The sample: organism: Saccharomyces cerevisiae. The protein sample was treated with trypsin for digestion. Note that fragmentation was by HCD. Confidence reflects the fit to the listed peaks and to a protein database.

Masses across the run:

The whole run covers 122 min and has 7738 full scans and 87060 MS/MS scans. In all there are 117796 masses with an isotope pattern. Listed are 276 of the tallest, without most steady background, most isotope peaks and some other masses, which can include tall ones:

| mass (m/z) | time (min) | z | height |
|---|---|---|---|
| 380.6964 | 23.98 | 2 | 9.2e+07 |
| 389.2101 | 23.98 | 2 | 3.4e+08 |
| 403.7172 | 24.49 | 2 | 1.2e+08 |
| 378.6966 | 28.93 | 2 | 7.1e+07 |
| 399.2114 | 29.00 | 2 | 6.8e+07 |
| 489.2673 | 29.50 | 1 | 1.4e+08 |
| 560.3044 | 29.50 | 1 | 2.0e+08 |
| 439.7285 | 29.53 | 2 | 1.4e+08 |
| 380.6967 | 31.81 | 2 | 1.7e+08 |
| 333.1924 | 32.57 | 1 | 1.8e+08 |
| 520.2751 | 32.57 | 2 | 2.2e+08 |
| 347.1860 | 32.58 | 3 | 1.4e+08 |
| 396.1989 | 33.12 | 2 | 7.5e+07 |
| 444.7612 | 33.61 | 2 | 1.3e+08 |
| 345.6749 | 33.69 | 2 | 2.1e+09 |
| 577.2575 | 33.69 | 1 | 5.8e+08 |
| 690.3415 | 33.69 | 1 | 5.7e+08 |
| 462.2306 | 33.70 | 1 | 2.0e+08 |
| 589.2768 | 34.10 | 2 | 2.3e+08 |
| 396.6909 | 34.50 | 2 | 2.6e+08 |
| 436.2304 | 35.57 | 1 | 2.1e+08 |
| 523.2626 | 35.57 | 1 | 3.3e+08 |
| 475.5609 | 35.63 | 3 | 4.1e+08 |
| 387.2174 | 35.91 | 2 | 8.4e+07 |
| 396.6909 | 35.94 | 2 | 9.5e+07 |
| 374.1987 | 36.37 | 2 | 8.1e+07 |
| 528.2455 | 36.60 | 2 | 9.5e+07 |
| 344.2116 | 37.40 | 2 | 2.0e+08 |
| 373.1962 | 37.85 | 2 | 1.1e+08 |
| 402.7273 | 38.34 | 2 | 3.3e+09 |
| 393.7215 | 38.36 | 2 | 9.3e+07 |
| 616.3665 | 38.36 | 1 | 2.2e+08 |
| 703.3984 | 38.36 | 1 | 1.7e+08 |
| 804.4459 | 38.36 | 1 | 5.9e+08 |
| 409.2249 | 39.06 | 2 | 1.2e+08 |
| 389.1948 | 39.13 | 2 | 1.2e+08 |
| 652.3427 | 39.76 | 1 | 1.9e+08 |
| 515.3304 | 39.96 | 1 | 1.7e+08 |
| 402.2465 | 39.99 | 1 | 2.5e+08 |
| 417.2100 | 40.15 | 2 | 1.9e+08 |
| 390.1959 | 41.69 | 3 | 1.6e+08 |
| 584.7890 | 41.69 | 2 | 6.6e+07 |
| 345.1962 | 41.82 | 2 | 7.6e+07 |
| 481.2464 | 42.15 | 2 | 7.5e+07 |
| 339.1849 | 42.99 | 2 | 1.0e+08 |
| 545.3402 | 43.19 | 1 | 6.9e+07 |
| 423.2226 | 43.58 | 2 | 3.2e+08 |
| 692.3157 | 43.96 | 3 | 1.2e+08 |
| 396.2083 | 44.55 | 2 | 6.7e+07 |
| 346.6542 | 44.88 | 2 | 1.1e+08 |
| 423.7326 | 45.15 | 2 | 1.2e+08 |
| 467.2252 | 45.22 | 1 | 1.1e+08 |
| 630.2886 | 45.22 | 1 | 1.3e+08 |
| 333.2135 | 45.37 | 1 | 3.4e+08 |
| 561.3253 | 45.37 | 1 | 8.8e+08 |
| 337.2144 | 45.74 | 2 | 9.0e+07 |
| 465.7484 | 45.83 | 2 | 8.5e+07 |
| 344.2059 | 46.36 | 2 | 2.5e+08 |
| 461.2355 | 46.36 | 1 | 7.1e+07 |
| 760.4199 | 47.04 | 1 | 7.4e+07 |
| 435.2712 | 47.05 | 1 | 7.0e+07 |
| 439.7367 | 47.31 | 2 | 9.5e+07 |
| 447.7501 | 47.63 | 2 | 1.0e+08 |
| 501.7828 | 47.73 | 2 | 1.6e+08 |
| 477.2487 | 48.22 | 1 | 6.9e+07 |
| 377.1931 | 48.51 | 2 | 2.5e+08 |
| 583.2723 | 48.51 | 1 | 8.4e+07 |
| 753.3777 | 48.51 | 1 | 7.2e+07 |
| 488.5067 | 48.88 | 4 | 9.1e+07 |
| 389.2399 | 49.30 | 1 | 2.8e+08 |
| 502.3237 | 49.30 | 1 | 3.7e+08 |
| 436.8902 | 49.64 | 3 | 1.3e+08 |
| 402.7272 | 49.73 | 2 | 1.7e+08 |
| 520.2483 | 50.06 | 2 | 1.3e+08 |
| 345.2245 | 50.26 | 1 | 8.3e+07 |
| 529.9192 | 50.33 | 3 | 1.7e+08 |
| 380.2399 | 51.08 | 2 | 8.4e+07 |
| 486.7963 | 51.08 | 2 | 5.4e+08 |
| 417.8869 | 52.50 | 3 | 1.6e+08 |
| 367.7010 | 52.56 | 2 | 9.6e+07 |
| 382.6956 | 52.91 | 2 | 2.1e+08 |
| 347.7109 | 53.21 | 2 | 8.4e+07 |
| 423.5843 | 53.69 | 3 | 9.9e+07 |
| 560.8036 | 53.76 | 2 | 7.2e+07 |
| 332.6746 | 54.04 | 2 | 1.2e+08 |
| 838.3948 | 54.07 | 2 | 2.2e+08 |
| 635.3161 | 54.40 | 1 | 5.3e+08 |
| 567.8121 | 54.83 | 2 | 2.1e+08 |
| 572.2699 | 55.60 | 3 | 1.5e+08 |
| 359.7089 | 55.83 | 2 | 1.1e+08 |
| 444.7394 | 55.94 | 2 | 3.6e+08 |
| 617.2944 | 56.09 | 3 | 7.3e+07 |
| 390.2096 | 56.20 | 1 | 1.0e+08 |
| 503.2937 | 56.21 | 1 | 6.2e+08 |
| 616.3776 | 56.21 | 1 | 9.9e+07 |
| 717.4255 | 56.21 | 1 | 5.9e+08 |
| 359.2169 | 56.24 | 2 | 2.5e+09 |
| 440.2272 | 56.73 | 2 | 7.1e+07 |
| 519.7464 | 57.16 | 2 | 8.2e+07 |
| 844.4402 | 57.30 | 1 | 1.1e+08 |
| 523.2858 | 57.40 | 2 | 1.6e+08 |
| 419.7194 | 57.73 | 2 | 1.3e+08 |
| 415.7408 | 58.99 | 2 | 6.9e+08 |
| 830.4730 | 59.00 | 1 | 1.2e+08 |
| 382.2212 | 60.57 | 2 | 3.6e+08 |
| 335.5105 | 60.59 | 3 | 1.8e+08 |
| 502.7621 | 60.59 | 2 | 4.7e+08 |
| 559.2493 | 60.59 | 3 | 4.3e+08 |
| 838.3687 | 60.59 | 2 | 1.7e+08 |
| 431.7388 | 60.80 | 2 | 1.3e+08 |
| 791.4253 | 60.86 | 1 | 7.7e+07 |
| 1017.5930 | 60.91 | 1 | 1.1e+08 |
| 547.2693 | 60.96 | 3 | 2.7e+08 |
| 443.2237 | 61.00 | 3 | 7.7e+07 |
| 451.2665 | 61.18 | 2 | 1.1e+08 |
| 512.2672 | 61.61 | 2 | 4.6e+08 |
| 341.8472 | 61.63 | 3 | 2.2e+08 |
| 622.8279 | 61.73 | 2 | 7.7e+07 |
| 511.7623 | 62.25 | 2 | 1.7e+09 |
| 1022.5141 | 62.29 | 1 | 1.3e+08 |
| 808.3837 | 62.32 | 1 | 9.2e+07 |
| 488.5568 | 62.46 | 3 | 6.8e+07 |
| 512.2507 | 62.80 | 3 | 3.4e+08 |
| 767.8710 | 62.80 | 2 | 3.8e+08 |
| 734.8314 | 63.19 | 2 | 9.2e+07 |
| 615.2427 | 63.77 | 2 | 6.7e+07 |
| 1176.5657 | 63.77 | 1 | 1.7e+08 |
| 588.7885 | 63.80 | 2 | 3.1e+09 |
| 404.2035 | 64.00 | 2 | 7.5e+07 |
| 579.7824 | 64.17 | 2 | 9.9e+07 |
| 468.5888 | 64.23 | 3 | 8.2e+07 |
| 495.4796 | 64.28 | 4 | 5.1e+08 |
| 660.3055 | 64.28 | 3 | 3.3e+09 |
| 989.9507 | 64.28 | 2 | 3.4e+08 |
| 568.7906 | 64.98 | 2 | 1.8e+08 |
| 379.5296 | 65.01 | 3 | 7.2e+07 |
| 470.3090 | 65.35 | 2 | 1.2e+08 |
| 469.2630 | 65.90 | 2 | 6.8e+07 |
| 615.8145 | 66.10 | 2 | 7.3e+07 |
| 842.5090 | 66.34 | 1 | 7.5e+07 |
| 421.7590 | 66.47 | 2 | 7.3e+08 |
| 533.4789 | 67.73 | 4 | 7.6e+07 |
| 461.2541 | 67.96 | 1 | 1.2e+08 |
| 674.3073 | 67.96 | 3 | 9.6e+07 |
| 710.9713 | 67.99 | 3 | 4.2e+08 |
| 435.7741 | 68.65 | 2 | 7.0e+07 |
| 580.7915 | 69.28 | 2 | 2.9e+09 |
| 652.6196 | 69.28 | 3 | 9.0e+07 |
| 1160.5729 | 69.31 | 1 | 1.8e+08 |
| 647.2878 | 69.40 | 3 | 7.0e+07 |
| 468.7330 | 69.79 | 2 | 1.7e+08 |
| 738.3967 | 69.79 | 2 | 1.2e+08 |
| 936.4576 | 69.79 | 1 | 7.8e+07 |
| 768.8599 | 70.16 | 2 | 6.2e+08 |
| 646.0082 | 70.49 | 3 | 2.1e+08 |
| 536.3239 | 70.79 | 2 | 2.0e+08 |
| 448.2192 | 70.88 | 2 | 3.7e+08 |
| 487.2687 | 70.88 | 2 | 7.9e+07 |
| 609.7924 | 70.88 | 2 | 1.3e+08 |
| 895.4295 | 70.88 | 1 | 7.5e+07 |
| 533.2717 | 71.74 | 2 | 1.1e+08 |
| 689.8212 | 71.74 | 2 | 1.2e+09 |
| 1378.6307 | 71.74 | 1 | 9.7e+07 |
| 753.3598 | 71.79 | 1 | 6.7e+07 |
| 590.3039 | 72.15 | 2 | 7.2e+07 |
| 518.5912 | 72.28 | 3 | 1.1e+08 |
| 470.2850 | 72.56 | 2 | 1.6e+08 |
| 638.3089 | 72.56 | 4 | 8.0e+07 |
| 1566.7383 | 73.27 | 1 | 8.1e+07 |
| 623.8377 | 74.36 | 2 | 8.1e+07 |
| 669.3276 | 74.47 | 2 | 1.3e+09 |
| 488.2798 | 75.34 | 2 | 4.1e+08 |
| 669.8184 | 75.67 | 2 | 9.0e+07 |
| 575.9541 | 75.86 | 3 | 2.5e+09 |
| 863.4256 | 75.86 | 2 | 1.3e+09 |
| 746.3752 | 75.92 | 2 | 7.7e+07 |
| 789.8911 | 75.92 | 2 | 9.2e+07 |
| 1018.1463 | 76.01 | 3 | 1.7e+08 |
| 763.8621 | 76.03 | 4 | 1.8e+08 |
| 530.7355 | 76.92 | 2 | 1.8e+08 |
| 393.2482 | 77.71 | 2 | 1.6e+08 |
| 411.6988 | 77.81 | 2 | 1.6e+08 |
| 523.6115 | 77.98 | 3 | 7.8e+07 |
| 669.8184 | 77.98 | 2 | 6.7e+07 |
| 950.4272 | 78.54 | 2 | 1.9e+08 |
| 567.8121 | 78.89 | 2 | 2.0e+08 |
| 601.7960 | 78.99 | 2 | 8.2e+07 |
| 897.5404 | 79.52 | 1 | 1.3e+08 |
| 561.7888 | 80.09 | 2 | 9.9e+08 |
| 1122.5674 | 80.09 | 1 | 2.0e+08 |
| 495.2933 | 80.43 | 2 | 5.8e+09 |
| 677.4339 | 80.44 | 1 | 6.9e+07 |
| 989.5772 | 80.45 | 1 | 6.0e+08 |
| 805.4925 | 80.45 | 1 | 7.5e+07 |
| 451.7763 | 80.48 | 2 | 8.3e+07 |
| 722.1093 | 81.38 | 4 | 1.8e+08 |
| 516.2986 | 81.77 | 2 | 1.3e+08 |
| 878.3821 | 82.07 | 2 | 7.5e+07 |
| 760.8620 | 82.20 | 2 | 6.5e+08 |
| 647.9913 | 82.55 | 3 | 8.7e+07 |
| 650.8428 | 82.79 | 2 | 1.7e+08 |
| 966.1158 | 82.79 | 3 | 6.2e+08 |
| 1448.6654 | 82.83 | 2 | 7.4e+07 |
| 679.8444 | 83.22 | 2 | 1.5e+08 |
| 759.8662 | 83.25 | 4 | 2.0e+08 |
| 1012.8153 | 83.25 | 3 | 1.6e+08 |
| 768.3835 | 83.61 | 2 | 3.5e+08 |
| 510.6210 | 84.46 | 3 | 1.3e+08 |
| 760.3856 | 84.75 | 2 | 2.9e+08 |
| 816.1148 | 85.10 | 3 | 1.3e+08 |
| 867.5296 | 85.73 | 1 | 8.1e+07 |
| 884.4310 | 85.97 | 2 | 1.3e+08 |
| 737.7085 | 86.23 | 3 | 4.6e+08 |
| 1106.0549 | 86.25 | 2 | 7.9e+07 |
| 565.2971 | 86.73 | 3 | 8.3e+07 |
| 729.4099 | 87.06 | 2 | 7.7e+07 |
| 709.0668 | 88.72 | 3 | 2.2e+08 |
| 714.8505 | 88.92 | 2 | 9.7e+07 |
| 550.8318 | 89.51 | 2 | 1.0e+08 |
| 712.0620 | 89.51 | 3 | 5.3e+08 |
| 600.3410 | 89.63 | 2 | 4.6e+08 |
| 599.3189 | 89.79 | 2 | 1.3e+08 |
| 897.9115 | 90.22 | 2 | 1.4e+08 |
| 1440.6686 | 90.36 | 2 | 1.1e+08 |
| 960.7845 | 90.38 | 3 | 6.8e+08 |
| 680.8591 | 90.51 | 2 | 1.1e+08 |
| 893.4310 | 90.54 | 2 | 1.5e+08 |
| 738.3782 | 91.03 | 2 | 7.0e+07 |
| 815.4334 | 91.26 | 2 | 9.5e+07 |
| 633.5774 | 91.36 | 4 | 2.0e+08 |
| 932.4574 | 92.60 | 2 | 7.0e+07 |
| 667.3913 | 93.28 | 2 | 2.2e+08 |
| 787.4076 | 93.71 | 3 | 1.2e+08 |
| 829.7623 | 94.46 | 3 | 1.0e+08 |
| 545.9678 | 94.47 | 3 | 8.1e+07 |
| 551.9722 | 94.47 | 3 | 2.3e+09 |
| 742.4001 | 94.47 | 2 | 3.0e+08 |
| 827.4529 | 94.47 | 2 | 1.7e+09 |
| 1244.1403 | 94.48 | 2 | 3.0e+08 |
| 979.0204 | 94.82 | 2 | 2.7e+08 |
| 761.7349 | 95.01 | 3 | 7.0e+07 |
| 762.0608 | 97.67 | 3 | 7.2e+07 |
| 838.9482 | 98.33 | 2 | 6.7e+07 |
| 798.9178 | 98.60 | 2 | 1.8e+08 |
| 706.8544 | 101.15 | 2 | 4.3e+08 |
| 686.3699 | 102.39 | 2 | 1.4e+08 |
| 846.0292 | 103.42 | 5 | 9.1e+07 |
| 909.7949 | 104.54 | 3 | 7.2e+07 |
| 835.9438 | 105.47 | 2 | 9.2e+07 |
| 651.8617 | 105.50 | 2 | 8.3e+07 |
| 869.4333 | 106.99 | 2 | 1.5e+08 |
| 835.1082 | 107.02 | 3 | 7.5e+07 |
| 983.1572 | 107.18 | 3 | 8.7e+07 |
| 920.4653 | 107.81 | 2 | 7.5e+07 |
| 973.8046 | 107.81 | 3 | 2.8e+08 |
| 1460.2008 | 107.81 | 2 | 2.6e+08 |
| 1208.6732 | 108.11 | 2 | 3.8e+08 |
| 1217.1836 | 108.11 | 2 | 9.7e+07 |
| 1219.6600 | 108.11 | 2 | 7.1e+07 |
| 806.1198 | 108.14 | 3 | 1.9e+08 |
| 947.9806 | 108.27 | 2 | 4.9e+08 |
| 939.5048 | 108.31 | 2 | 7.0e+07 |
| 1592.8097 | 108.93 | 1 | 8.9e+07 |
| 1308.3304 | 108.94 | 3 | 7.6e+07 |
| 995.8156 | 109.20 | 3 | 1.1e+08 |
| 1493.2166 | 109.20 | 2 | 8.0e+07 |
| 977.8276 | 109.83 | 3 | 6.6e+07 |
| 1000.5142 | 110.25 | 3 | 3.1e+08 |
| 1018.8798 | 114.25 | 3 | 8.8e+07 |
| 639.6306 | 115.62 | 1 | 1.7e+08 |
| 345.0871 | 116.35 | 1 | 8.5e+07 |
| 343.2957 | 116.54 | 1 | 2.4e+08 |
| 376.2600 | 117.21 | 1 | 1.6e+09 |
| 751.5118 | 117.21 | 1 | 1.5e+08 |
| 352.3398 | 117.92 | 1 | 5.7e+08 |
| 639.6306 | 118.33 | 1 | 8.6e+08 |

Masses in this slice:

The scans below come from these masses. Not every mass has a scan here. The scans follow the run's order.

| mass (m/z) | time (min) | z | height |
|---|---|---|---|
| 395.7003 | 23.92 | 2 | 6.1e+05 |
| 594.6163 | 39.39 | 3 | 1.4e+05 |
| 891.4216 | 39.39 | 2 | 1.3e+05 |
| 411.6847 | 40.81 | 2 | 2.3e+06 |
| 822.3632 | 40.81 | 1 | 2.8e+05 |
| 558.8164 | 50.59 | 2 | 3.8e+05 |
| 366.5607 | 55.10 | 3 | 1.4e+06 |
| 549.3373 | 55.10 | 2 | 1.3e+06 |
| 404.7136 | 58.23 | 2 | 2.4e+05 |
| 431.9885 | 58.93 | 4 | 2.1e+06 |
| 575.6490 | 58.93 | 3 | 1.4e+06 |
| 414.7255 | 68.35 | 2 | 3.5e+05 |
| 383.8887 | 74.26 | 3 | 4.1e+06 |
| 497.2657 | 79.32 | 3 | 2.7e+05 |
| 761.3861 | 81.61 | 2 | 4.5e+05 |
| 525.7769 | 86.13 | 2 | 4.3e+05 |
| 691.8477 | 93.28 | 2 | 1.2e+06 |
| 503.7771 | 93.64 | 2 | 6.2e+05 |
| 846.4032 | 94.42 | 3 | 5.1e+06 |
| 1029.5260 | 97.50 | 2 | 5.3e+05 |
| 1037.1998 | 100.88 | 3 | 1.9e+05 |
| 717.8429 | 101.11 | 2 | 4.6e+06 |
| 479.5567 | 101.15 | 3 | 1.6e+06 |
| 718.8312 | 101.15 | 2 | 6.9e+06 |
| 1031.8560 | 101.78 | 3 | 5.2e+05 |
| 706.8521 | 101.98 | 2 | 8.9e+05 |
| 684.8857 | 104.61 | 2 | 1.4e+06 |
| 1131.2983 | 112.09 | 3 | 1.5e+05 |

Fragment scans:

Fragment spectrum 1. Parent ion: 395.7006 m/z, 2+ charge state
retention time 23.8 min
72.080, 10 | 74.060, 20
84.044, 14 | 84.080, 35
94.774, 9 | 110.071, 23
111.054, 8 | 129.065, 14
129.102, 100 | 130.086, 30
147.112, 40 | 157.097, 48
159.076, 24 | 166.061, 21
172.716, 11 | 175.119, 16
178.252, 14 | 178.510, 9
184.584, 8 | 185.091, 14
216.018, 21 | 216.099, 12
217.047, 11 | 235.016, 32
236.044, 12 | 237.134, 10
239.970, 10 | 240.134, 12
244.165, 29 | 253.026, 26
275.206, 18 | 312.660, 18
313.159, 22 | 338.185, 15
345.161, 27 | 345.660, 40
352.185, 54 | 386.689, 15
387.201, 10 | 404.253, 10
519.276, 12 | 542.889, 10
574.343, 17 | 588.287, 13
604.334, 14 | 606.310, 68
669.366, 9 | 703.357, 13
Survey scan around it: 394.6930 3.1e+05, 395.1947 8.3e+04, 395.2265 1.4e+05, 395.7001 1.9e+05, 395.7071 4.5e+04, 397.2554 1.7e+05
Putative peptide: SPSDEKK [0.99]
Matched peaks: 84.044 [immonium E-H2O], 84.080 [immonium K-NH3], 129.102 [y1-H2O+], 130.086 [y1-NH3+], 147.112 [y1+], 157.097 [a2+], 185.091 [b2+], 275.206 [y2+], 352.185 [y6++], 386.689 [precursor-H2O++], 404.253 [y3+], 519.276 [y4+], 606.310 [y5+], 703.357 [y6+]

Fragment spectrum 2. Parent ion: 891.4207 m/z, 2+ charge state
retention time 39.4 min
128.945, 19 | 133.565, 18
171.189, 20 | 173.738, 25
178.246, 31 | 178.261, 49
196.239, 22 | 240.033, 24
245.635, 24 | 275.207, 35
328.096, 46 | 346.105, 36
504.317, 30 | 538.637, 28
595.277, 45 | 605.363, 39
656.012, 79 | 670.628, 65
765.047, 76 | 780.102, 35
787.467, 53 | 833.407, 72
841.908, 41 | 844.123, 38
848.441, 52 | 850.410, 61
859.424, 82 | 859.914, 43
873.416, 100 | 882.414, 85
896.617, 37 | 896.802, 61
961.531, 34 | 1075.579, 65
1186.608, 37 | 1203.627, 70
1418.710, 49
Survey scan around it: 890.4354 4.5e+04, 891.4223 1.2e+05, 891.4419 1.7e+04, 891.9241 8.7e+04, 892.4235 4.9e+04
Putative peptide: ESM[Oxidation]SQQNLNETTQKK [0.99]
Matched peaks: 275.207 [y2+], 346.105 [b3-H2O+], 504.317 [y4+], 605.363 [y5+], 848.441 [y7+], 859.424 [precursor-CH4SO++], 882.414 [precursor-H2O++], 961.531 [y8+], 1075.579 [y9+], 1186.608 [y10-NH3+], 1203.627 [y10+], 1418.710 [y12+]

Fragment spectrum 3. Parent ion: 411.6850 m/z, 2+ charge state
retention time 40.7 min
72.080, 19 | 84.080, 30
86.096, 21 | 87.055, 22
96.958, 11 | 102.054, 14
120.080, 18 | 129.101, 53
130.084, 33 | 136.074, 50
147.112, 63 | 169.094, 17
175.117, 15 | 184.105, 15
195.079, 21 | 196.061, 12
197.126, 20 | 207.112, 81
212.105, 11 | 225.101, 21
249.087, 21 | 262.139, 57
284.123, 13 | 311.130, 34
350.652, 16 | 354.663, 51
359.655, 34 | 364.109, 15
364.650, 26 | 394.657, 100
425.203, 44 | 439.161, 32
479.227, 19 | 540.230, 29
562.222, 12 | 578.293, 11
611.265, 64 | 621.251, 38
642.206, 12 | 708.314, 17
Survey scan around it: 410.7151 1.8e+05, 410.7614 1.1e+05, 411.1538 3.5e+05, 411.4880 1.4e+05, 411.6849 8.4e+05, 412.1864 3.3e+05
Putative peptide: NPADYDK [0.99]
Matched peaks: 84.080 [immonium K-NH3], 87.055 [a1+], 129.101 [y1-H2O+], 130.084 [y1-NH3+], 136.074 [immonium Y], 147.112 [y1+], 184.105 [a2+], 195.079 [b2-NH3+], 212.105 [b2+], 262.139 [y2+], 284.123 [internal PAD], 354.663 [y6++], 425.203 [y3+], 540.230 [y4+], 611.265 [y5+], 708.314 [y6+]

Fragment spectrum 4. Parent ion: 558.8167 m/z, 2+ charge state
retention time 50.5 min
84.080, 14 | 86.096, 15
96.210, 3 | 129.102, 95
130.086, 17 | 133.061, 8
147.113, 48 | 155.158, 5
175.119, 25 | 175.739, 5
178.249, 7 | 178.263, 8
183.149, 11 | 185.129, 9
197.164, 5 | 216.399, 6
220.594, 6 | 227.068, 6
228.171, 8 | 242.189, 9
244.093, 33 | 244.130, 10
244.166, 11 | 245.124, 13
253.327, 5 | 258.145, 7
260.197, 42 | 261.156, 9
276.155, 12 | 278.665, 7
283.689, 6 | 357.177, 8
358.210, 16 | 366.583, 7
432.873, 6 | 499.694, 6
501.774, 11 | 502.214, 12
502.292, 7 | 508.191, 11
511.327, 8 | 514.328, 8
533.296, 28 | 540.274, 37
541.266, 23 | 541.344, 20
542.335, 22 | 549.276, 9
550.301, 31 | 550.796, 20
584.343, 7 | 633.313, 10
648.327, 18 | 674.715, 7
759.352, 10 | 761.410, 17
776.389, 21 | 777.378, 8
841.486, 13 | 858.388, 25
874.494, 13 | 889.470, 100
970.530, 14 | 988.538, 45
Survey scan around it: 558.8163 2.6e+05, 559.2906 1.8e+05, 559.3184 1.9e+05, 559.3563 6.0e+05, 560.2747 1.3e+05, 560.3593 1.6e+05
Putative peptide: KVLQDSGLEK [0.99]
Matched peaks: 84.080 [immonium K-NH3], 86.096 [immonium L/I], 129.102 [y1-H2O+], 130.086 [y1-NH3+], 147.113 [y1+], 228.171 [b2+], 258.145 [y2-H2O+], 276.155 [y2+], 357.177 [internal LQD], 533.296 [y5+], 550.301 [precursor-NH3++], 584.343 [b5+], 648.327 [y6+], 759.352 [y7-NH3+], 776.389 [y7+], 841.486 [b8+], 889.470 [y8+], 970.530 [b9+], 988.538 [y9+]

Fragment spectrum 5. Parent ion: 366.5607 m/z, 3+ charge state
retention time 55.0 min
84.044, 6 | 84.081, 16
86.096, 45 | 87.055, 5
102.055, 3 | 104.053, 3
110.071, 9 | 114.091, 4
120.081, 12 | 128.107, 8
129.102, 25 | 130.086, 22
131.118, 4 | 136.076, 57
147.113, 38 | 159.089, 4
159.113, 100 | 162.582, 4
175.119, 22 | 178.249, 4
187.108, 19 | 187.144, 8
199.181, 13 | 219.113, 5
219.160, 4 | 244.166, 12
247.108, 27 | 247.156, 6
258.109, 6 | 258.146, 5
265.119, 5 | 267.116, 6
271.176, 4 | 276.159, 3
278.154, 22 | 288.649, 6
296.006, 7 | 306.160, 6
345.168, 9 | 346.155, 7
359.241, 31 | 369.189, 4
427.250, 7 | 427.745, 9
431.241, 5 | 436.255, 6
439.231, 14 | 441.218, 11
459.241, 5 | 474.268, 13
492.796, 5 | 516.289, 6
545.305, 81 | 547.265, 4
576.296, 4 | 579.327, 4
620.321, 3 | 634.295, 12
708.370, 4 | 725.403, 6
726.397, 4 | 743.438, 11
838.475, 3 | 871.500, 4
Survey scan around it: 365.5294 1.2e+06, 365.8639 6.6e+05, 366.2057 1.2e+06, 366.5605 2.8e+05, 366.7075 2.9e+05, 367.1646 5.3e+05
Putative peptide: LLQTRPLEK [0.99]
Matched peaks: 84.044 [immonium E-H2O], 84.081 [immonium K-NH3], 86.096 [immonium L/I], 102.055 [immonium E], 129.102 [y1-H2O+], 130.086 [y1-NH3+], 147.113 [y1+], 199.181 [a2+], 258.146 [y2-H2O+], 276.159 [y2+], 427.250 [y7-H2O++], 427.745 [y7-NH3++], 436.255 [y7++], 492.796 [y8++], 743.438 [y6+], 871.500 [y7+]

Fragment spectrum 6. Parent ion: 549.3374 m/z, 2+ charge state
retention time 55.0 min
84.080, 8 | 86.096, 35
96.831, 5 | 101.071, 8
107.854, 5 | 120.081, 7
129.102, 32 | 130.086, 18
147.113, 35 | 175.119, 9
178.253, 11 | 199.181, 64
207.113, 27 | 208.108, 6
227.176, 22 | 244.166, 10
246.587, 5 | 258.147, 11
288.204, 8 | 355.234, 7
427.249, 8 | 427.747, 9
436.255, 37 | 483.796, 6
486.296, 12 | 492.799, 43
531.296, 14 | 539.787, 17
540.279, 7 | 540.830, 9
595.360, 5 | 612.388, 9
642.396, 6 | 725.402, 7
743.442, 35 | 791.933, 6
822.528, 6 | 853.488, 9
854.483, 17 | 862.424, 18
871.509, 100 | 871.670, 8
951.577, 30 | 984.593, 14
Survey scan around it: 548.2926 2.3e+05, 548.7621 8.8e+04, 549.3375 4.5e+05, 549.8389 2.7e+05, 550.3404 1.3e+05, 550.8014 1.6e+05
Same neutral mass as scan 5, in a different charge state and at about the same time. The peaks in common include scan 5's y1+, y6+, y7+, y7++ and y8++.
Putative peptide: LLQTRPLEK [0.99]
Matched peaks: 84.080 [immonium K-NH3], 86.096 [immonium L/I], 101.071 [immonium Q], 129.102 [y1-H2O+], 130.086 [y1-NH3+], 147.113 [y1+], 199.181 [a2+], 227.176 [b2+], 258.147 [y2-H2O+], 355.234 [b3+], 427.249 [y7-H2O++], 427.747 [y7-NH3++], 436.255 [y7++], 483.796 [y8-H2O++], 486.296 [y4+], 492.799 [y8++], 540.830 [precursor-NH3++], 595.360 [b5-NH3+], 612.388 [b5+], 642.396 [y5+], 743.442 [y6+], 822.528 [b7+], 853.488 [y7-H2O+], 854.483 [y7-NH3+], 871.509 [y7+], 951.577 [b8+], 984.593 [y8+]

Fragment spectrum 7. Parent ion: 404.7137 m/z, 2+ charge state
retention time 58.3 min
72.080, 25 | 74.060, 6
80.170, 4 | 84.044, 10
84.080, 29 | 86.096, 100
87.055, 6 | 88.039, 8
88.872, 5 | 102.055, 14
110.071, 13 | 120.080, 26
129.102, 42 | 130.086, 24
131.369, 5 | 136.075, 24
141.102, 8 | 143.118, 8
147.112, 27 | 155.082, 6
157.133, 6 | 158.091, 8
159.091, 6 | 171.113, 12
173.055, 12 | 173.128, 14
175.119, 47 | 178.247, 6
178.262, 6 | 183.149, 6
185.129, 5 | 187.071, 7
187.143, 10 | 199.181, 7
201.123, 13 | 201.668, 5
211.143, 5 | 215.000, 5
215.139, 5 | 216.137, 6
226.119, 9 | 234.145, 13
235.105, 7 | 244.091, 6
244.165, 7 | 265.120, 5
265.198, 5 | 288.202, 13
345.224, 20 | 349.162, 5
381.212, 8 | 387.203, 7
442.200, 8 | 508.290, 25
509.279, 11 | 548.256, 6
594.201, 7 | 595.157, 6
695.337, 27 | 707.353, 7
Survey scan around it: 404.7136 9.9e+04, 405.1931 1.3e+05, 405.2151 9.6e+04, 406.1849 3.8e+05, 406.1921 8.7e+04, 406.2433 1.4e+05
Putative peptide: IGEGAFSK [0.98]
Matched peaks: 84.044 [immonium E-H2O], 84.080 [immonium K-NH3], 86.096 [immonium L/I], 102.055 [immonium E], 120.080 [immonium F], 129.102 [y1-H2O+], 130.086 [y1-NH3+], 143.118 [a2+], 147.112 [y1+], 171.113 [b2+], 216.137 [y2-H2O+], 234.145 [y2+], 244.091 [internal GEG], 381.212 [y3+], 509.279 [y5+], 695.337 [y7+]

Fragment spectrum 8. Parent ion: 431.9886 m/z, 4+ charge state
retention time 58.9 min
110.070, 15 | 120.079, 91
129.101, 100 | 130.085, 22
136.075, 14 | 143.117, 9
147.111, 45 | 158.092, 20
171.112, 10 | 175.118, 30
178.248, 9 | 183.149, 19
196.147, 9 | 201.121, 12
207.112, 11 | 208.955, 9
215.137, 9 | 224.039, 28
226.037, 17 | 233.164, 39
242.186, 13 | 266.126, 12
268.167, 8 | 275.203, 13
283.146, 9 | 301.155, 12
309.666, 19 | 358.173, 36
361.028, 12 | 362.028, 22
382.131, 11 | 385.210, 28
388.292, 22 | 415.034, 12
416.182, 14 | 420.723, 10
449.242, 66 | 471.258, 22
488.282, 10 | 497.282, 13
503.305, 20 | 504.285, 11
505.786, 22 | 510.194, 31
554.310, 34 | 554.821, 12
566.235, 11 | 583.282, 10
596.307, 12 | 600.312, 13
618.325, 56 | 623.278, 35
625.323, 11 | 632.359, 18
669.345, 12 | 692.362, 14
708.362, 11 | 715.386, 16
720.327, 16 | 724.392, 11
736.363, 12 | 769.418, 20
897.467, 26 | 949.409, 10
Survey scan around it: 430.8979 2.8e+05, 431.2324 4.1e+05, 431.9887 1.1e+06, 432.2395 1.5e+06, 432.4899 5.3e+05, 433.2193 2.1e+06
Putative peptide: FLKNDPLGAHEDIKK [0.99]
Matched peaks: 110.070 [immonium H], 120.079 [immonium F], 129.101 [y1-H2O+], 130.085 [y1-NH3+], 143.117 [internal LG-CO], 147.111 [y1+], 171.112 [internal LG], 233.164 [a2+], 242.186 [internal LK], 266.126 [internal GAH], 268.167 [internal PLG], 275.203 [y2+], 301.155 [b5-NH3++], 309.666 [b5++], 358.173 [internal KND], 385.210 [y6++], 388.292 [y3+], 449.242 [y8++], 471.258 [internal LKND], 497.282 [y9-NH3++], 503.305 [b4+], 505.786 [y9++], 554.310 [y10++], 600.312 [b5-H2O+], 618.325 [b5+], 632.359 [y5+], 715.386 [b6+], 724.392 [y13-NH3++], 769.418 [y6+], 897.467 [y8+]

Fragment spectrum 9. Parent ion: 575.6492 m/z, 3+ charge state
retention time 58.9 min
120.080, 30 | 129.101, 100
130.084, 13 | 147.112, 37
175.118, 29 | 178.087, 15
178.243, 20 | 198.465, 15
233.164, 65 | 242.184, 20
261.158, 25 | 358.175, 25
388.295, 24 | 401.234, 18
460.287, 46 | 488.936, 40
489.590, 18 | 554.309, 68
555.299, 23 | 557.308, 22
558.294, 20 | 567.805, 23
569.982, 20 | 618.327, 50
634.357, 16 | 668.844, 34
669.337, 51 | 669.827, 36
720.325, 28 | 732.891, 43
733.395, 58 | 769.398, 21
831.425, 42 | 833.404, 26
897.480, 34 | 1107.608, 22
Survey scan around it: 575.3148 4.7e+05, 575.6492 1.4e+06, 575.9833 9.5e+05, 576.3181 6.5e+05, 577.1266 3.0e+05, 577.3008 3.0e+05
The same neutral mass as scan 8, at another charge and at about the same time. The peaks in common include that scan's b5+, y1+, y3+, y8+ and y10++.
Putative peptide: FLKNDPLGAHEDIKK [0.90]
Matched peaks: 120.080 [immonium F], 129.101 [y1-H2O+], 130.084 [y1-NH3+], 147.112 [y1+], 233.164 [a2+], 242.184 [internal LK], 261.158 [b2+], 388.295 [y3+], 554.309 [y10++], 569.982 [precursor-NH3+++], 618.327 [b5+], 668.844 [y12++], 669.337 [b12++], 732.891 [y13++], 733.395 [y13++ isotope], 897.480 [y8+], 1107.608 [y10+]

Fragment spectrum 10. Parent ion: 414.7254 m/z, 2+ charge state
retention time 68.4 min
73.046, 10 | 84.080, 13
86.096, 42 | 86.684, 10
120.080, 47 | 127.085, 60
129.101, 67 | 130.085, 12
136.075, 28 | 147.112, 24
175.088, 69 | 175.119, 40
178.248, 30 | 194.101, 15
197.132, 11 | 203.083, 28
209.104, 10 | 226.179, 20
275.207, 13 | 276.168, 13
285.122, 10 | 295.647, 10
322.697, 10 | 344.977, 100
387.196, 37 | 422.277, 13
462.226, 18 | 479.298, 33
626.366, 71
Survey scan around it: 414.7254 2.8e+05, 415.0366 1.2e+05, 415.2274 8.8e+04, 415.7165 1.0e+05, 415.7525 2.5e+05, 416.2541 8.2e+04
Putative peptide: AMFGFKK [0.99]
Matched peaks: 84.080 [immonium K-NH3], 120.080 [immonium F], 129.101 [y1-H2O+], 130.085 [y1-NH3+], 147.112 [y1+], 175.088 [a2+], 203.083 [b2+], 275.207 [y2+], 422.277 [y3+], 479.298 [y4+], 626.366 [y5+]

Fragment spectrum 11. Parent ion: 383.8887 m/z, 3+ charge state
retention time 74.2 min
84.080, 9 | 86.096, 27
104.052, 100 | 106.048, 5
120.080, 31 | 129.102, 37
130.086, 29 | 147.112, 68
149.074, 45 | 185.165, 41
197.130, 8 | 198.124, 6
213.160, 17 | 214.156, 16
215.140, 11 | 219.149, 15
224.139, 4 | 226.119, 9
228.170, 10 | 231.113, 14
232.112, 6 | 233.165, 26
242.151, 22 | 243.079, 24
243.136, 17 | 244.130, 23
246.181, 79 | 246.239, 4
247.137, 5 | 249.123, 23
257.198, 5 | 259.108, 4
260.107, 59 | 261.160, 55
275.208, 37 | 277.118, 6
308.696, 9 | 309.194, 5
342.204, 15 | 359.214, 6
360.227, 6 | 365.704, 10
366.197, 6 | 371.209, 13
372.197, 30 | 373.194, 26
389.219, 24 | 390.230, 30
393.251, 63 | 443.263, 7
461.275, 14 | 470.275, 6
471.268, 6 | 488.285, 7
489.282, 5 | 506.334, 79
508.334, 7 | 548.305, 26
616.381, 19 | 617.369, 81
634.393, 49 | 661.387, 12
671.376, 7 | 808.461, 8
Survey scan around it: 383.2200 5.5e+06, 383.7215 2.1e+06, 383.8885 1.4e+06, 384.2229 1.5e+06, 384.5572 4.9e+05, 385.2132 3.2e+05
Putative peptide: unassigned

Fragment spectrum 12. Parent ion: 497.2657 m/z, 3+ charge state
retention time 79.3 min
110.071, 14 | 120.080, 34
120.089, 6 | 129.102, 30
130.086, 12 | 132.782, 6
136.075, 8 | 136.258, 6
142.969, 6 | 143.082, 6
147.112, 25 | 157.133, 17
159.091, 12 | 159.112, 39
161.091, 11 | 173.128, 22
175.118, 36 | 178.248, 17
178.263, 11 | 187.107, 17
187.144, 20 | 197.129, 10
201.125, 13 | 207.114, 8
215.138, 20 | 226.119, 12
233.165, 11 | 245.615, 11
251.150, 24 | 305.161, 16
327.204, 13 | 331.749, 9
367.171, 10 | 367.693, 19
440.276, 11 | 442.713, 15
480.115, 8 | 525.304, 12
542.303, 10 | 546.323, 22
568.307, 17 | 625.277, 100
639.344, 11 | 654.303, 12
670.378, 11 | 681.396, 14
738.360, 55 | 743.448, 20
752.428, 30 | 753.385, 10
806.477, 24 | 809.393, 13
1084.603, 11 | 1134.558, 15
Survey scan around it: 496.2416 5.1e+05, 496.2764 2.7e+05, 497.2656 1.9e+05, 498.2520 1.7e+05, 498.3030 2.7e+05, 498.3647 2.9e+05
Putative peptide: LNKPDIAIEC[+71.0371]FR [0.90]
Matched peaks: 120.080 [immonium F], 175.118 [y1+], 305.161 [y2-NH3+], 568.307 [b5+], 625.277 [y4+], 681.396 [b6+], 738.360 [y5+], 752.428 [b7+], 809.393 [y6+], 1134.558 [y9+]

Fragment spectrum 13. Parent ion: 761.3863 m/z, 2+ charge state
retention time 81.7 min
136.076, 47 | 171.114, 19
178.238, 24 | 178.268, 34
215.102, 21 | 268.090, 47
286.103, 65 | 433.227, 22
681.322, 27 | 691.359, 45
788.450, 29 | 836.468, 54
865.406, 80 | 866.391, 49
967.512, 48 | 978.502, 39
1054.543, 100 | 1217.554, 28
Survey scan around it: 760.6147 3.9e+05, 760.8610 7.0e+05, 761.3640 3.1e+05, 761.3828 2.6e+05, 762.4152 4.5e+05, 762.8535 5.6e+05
Putative peptide: DVINTIC[+71.0371]SENTLK with an M+1 precursor [0.90]
Matched peaks: 215.102 [b2+], 691.359 [y6+], 865.406 [y7+], 978.502 [y8+]

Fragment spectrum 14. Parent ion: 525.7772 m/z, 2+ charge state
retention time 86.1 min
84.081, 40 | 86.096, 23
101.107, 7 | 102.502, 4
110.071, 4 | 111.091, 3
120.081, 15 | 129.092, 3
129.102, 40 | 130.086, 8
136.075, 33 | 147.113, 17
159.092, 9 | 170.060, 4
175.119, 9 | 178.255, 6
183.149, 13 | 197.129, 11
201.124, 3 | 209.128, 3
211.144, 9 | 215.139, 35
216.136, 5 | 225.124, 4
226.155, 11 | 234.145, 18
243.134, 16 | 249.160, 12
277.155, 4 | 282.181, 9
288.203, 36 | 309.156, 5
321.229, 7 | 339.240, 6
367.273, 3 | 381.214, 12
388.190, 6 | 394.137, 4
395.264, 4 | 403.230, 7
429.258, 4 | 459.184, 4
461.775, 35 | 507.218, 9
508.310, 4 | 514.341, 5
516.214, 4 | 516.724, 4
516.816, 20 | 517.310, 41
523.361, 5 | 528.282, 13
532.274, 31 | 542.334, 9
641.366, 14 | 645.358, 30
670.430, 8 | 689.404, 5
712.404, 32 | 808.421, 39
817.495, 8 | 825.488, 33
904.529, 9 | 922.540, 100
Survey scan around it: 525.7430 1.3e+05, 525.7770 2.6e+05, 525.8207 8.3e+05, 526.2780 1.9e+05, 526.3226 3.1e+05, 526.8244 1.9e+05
Putative peptide: ELYIEDLR [0.99]
Matched peaks: 86.096 [immonium L/I], 136.075 [immonium Y], 175.119 [y1+], 215.139 [a2+], 225.124 [b2-H2O+], 243.134 [b2+], 288.203 [y2+], 388.190 [b3-H2O+], 403.230 [y3+], 532.274 [y4+], 645.358 [y5+], 808.421 [y6+]

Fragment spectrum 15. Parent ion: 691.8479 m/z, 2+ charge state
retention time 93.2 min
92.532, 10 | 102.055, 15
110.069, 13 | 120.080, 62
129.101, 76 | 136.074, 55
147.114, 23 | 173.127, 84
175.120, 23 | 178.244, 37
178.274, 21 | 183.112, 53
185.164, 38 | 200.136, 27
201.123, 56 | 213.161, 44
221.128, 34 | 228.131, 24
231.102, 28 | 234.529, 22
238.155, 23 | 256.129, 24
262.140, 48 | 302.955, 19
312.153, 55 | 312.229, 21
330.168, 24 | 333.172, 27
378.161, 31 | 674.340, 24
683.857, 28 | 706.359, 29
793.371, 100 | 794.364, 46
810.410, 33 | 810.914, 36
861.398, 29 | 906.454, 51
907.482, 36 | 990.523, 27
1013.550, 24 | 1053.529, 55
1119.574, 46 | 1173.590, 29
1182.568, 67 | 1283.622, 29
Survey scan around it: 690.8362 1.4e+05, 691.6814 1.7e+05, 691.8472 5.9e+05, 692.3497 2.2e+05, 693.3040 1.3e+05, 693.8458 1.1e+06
Putative peptide: VTEFLSMELAKD [0.99]
Matched peaks: 102.055 [immonium E], 120.080 [immonium F], 173.127 [a2+], 183.112 [b2-H2O+], 201.123 [b2+], 262.140 [y2+], 312.153 [b3-H2O+], 330.168 [b3+], 333.172 [y3+], 793.371 [y7+], 906.454 [y8+], 1053.529 [y9+], 1182.568 [y10+], 1283.622 [y11+]

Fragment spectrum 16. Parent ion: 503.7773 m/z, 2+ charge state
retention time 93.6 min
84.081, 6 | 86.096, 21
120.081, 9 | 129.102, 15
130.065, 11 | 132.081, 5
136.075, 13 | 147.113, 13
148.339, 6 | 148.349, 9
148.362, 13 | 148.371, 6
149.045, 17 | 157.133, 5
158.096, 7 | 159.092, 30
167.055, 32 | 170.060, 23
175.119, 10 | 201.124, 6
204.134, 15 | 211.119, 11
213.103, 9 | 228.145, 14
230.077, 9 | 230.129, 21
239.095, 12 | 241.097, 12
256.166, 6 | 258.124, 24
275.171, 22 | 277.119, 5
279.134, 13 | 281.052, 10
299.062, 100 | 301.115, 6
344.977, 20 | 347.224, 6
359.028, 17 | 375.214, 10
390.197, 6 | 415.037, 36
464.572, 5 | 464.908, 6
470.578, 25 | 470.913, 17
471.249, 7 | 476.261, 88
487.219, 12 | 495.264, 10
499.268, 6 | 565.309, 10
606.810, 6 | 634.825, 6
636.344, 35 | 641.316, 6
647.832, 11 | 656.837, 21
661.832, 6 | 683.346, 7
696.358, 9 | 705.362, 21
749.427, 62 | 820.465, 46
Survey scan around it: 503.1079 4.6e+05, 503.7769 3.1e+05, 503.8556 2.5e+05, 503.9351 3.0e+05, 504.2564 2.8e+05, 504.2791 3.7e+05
Putative peptide: WALANLYR [0.99]
Matched peaks: 86.096 [immonium L/I], 136.075 [immonium Y], 159.092 [immonium W], 175.119 [y1+], 230.129 [a2+], 256.166 [internal ALA], 258.124 [b2+], 375.214 [y6++], 495.264 [precursor-NH3++], 565.309 [y4+], 636.344 [y5+], 749.427 [y6+], 820.465 [y7+]

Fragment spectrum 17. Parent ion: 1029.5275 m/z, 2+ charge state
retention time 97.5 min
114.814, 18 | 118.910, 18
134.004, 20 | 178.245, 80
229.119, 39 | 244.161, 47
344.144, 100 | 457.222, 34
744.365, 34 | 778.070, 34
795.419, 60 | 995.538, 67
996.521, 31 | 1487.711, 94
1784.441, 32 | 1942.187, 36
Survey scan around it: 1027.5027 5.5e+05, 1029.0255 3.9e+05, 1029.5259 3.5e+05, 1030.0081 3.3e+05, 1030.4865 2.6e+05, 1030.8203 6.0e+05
Putative peptide: DLDLLPTQTLC[+71.0371]C[+71.0371]AGGAVPK with an M+1 precursor [0.80]
Matched peaks: 229.119 [b2+], 244.161 [y2+], 344.144 [b3+], 457.222 [b4+], 744.365 [y14++], 1487.711 [y14+]

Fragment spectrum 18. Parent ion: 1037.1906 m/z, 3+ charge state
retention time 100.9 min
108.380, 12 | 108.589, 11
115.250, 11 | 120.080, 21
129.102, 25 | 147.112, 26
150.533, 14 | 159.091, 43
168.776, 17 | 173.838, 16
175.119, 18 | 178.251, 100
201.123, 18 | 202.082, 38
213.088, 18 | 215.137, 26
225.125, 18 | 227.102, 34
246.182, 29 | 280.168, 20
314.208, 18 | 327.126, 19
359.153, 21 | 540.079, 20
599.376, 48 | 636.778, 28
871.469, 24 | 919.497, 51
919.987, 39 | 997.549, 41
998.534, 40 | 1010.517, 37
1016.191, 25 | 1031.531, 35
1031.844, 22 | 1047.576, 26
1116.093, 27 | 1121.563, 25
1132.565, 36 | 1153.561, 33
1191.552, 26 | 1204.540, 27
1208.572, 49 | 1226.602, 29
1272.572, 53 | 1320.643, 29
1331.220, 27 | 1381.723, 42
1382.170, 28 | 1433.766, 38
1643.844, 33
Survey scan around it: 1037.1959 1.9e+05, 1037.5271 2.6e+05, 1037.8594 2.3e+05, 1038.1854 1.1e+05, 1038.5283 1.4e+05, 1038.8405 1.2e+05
Putative peptide: SNM[Oxidation]TSTNQHVRPPPILTSPNDFLNWVK [0.90]
Matched peaks: 120.080 [immonium F], 129.102 [y1-H2O+], 147.112 [y1+], 159.091 [immonium W], 202.082 [b2+], 246.182 [y2+], 919.497 [y16++], 997.549 [y17++], 1132.565 [y9+], 1208.572 [b11-CH4SO+], 1272.572 [b11+], 1320.643 [y11+]

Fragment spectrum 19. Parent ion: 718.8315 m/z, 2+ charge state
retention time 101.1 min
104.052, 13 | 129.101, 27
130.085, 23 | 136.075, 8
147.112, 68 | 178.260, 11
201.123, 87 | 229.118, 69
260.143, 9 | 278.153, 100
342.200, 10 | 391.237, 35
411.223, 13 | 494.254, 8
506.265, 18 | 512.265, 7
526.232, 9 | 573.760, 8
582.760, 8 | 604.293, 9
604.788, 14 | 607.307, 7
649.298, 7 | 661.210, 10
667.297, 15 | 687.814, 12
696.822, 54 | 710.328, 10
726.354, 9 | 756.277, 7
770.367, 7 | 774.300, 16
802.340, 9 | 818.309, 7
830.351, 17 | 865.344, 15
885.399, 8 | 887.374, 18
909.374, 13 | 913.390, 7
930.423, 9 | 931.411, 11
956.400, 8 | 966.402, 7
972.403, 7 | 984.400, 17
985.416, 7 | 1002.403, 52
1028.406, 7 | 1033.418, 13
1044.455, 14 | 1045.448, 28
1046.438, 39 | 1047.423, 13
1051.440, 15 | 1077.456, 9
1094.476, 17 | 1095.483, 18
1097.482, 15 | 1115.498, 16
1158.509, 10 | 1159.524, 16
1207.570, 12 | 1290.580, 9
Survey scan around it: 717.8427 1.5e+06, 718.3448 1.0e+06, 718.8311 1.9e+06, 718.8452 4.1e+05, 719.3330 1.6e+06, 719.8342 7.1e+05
Putative peptide: DILSVDYTDIMK plus an aluminium ion in place of three protons (+23.958 Da), site not determined [0.90]
Matched peaks: 104.052 [immonium M], 129.101 [y1-H2O+], 130.085 [y1-NH3+], 136.075 [immonium Y], 147.112 [y1+], 201.123 [a2+], 229.118 [b2+], 260.143 [y2-H2O+], 278.153 [y2+], 342.200 [b3+], 391.237 [y3+], 411.223 [b4-H2O+], 506.265 [y4+], 607.307 [y5+], 667.297 [b6+], 710.328 [precursor-NH3++], 770.367 [y6+], 830.351 [b7+], 909.374 [y7+], 913.390 [b8-H2O+], 931.411 [b8+], 1028.406 [b9-H2O+], 1046.438 [b9+], 1077.456 [y9-H2O+], 1159.524 [b10+]

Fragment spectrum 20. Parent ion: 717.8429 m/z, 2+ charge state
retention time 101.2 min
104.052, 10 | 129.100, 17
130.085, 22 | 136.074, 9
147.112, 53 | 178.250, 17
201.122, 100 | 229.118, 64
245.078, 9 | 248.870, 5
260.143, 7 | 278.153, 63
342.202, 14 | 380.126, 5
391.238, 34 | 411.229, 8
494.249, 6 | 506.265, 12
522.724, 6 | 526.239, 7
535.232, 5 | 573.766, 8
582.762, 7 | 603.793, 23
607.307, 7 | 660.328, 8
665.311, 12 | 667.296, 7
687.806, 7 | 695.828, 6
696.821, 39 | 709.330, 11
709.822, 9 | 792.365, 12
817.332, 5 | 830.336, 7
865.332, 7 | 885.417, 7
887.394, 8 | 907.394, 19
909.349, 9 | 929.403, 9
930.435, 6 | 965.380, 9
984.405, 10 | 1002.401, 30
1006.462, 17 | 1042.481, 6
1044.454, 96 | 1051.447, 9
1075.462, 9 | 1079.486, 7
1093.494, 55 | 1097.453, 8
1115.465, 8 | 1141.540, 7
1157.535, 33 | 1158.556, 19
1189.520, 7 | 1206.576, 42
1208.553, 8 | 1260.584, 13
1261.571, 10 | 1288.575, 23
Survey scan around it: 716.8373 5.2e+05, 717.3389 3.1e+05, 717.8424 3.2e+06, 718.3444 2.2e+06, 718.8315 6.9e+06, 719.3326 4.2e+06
Relative to scan 19, this peptide measures about 1.98 Da lighter. Shared peaks include that scan's b2+, b3+, y1+, y2+, y3+, y4+ and y5+. Shifted by that mass: that scan's b6+ to 665.311, b9+ to 1044.454, b10+ to 1157.535, y7+ to 907.394.
Putative peptide: DILSVDYTDIMK + a sodium ion in place of a proton (+21.982 Da) (site open) [0.90]
Matched peaks: 104.052 [immonium M], 130.085 [y1-NH3+], 136.074 [immonium Y], 147.112 [y1+], 201.122 [a2+], 229.118 [b2+], 260.143 [y2-H2O+], 278.153 [y2+], 342.202 [b3+], 391.238 [y3+], 411.229 [b4-H2O+], 506.265 [y4+], 603.793 [y10++], 607.307 [y5+], 660.328 [y11++], 665.311 [b6+], 709.330 [precursor-NH3++], 907.394 [y7+], 1006.462 [y8+], 1044.454 [b9+], 1075.462 [y9-H2O+], 1093.494 [y9+], 1157.535 [b10+], 1189.520 [y10-NH3+], 1206.576 [y10+], 1260.584 [a11+], 1288.575 [b11+]

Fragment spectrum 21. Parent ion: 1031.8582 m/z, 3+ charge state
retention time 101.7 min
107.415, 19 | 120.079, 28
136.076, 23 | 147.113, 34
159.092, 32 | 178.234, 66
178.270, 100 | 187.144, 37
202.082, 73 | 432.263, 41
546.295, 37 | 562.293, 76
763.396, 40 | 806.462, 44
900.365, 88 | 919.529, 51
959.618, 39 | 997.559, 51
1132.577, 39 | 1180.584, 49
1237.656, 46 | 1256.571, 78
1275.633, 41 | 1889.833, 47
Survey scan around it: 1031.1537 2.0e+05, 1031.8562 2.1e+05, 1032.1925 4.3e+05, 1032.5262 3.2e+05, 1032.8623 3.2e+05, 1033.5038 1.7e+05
Against scan 18, the neutral mass is about 16.00 Da lighter. The peaks in common include that scan's b2+, y1+, y9+ and y17++. Shifted by that mass: scan 18's b11+ to 1256.571.
Putative peptide: SNMTSTNQHVRPPPILTSPNDFLNWVK [0.90]
Matched peaks: 120.079 [immonium F], 147.113 [y1+], 159.092 [immonium W], 202.082 [b2+], 432.263 [y3+], 546.295 [y4+], 806.462 [y6+], 997.559 [y17++], 1132.577 [y9+], 1256.571 [b11+]

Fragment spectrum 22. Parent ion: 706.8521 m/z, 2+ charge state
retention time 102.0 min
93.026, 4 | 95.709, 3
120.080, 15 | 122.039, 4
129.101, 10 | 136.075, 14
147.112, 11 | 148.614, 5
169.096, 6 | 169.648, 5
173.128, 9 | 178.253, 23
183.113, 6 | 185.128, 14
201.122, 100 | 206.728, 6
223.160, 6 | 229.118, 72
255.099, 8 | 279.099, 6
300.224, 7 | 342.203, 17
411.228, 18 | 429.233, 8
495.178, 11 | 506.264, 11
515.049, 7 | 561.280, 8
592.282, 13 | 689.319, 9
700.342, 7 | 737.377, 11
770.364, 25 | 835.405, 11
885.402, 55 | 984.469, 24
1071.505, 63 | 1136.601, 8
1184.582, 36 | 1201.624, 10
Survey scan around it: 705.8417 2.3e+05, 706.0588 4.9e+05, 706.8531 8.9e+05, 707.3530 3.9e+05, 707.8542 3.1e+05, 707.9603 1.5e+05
Relative to scan 20, the neutral mass is about 21.98 Da lighter. Recurring here: scan 20's b2+, b3+, y1+ and y4+. Moved by the same mass: scan 20's y7+ to 885.402, y8+ to 984.469, y9+ to 1071.505, y10+ to 1184.582.
Putative peptide: DILSVDYTDIMK [0.99]
Matched peaks: 129.101 [y1-H2O+], 136.075 [immonium Y], 147.112 [y1+], 201.122 [a2+], 229.118 [b2+], 279.099 [internal DY], 342.203 [b3+], 411.228 [b4-H2O+], 429.233 [b4+], 506.264 [y4+], 885.402 [y7+], 984.469 [y8+], 1071.505 [y9+], 1184.582 [y10+]

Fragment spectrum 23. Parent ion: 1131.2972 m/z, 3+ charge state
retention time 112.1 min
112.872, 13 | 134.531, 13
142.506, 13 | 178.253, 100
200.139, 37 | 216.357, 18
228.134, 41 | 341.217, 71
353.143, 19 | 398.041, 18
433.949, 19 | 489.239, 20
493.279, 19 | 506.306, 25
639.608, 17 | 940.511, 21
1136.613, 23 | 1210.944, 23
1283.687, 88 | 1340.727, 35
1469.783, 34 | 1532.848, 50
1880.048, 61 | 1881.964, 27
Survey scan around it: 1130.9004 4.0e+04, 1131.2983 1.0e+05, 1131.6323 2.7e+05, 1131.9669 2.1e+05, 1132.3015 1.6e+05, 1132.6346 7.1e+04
Putative peptide: NILITSALPYVNNVPHLGNIIGSVLSADIFAR [0.60]
Matched peaks: 200.139 [a2+], 228.134 [b2+], 341.217 [b3+], 506.306 [y4+], 940.511 [y18++], 1283.687 [y24++], 1469.783 [y28++], 1532.848 [y15+], 1880.048 [y18+]

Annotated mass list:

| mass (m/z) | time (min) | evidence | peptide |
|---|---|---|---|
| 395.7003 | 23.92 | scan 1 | SPSDEKK |
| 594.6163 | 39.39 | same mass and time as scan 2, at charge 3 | ESM[Oxidation]SQQNLNETTQKK |
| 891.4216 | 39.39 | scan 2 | ESM[Oxidation]SQQNLNETTQKK |
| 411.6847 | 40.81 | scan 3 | NPADYDK |
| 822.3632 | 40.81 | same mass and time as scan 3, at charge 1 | NPADYDK |
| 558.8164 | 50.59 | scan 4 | KVLQDSGLEK |
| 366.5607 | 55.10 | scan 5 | LLQTRPLEK |
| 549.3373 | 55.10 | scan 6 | LLQTRPLEK |
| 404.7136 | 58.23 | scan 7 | IGEGAFSK |
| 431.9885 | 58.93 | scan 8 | FLKNDPLGAHEDIKK |
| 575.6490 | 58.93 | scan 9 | FLKNDPLGAHEDIKK |
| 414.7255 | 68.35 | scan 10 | AMFGFKK |
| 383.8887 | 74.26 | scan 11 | unknown |
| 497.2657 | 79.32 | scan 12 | LNKPDIAIEC[+71.0371]FR |
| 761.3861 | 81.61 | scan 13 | DVINTIC[+71.0371]SENTLK with an M+1 precursor |
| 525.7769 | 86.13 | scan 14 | ELYIEDLR |
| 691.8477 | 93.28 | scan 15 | VTEFLSMELAKD |
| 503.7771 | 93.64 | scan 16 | WALANLYR |
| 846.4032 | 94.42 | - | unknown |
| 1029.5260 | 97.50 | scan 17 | DLDLLPTQTLC[+71.0371]C[+71.0371]AGGAVPK with an M+1 precursor (uncertain) |
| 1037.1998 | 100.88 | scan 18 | SNM[Oxidation]TSTNQHVRPPPILTSPNDFLNWVK |
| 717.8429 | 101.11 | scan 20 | DILSVDYTDIMK and a sodium ion in place of a proton (+21.982 Da), position not fixed by the fragments |
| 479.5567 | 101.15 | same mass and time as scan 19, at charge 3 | DILSVDYTDIMK, carrying an aluminium ion in place of three protons (+23.958 Da) at an undetermined site |
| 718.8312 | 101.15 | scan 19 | DILSVDYTDIMK, carrying an aluminium ion in place of three protons (+23.958 Da) at an undetermined site |
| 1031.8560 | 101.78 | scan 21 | SNMTSTNQHVRPPPILTSPNDFLNWVK |
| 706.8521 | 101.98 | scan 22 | DILSVDYTDIMK |
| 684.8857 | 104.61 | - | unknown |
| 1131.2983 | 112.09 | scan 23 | NILITSALPYVNNVPHLGNIIGSVLSADIFAR (uncertain) |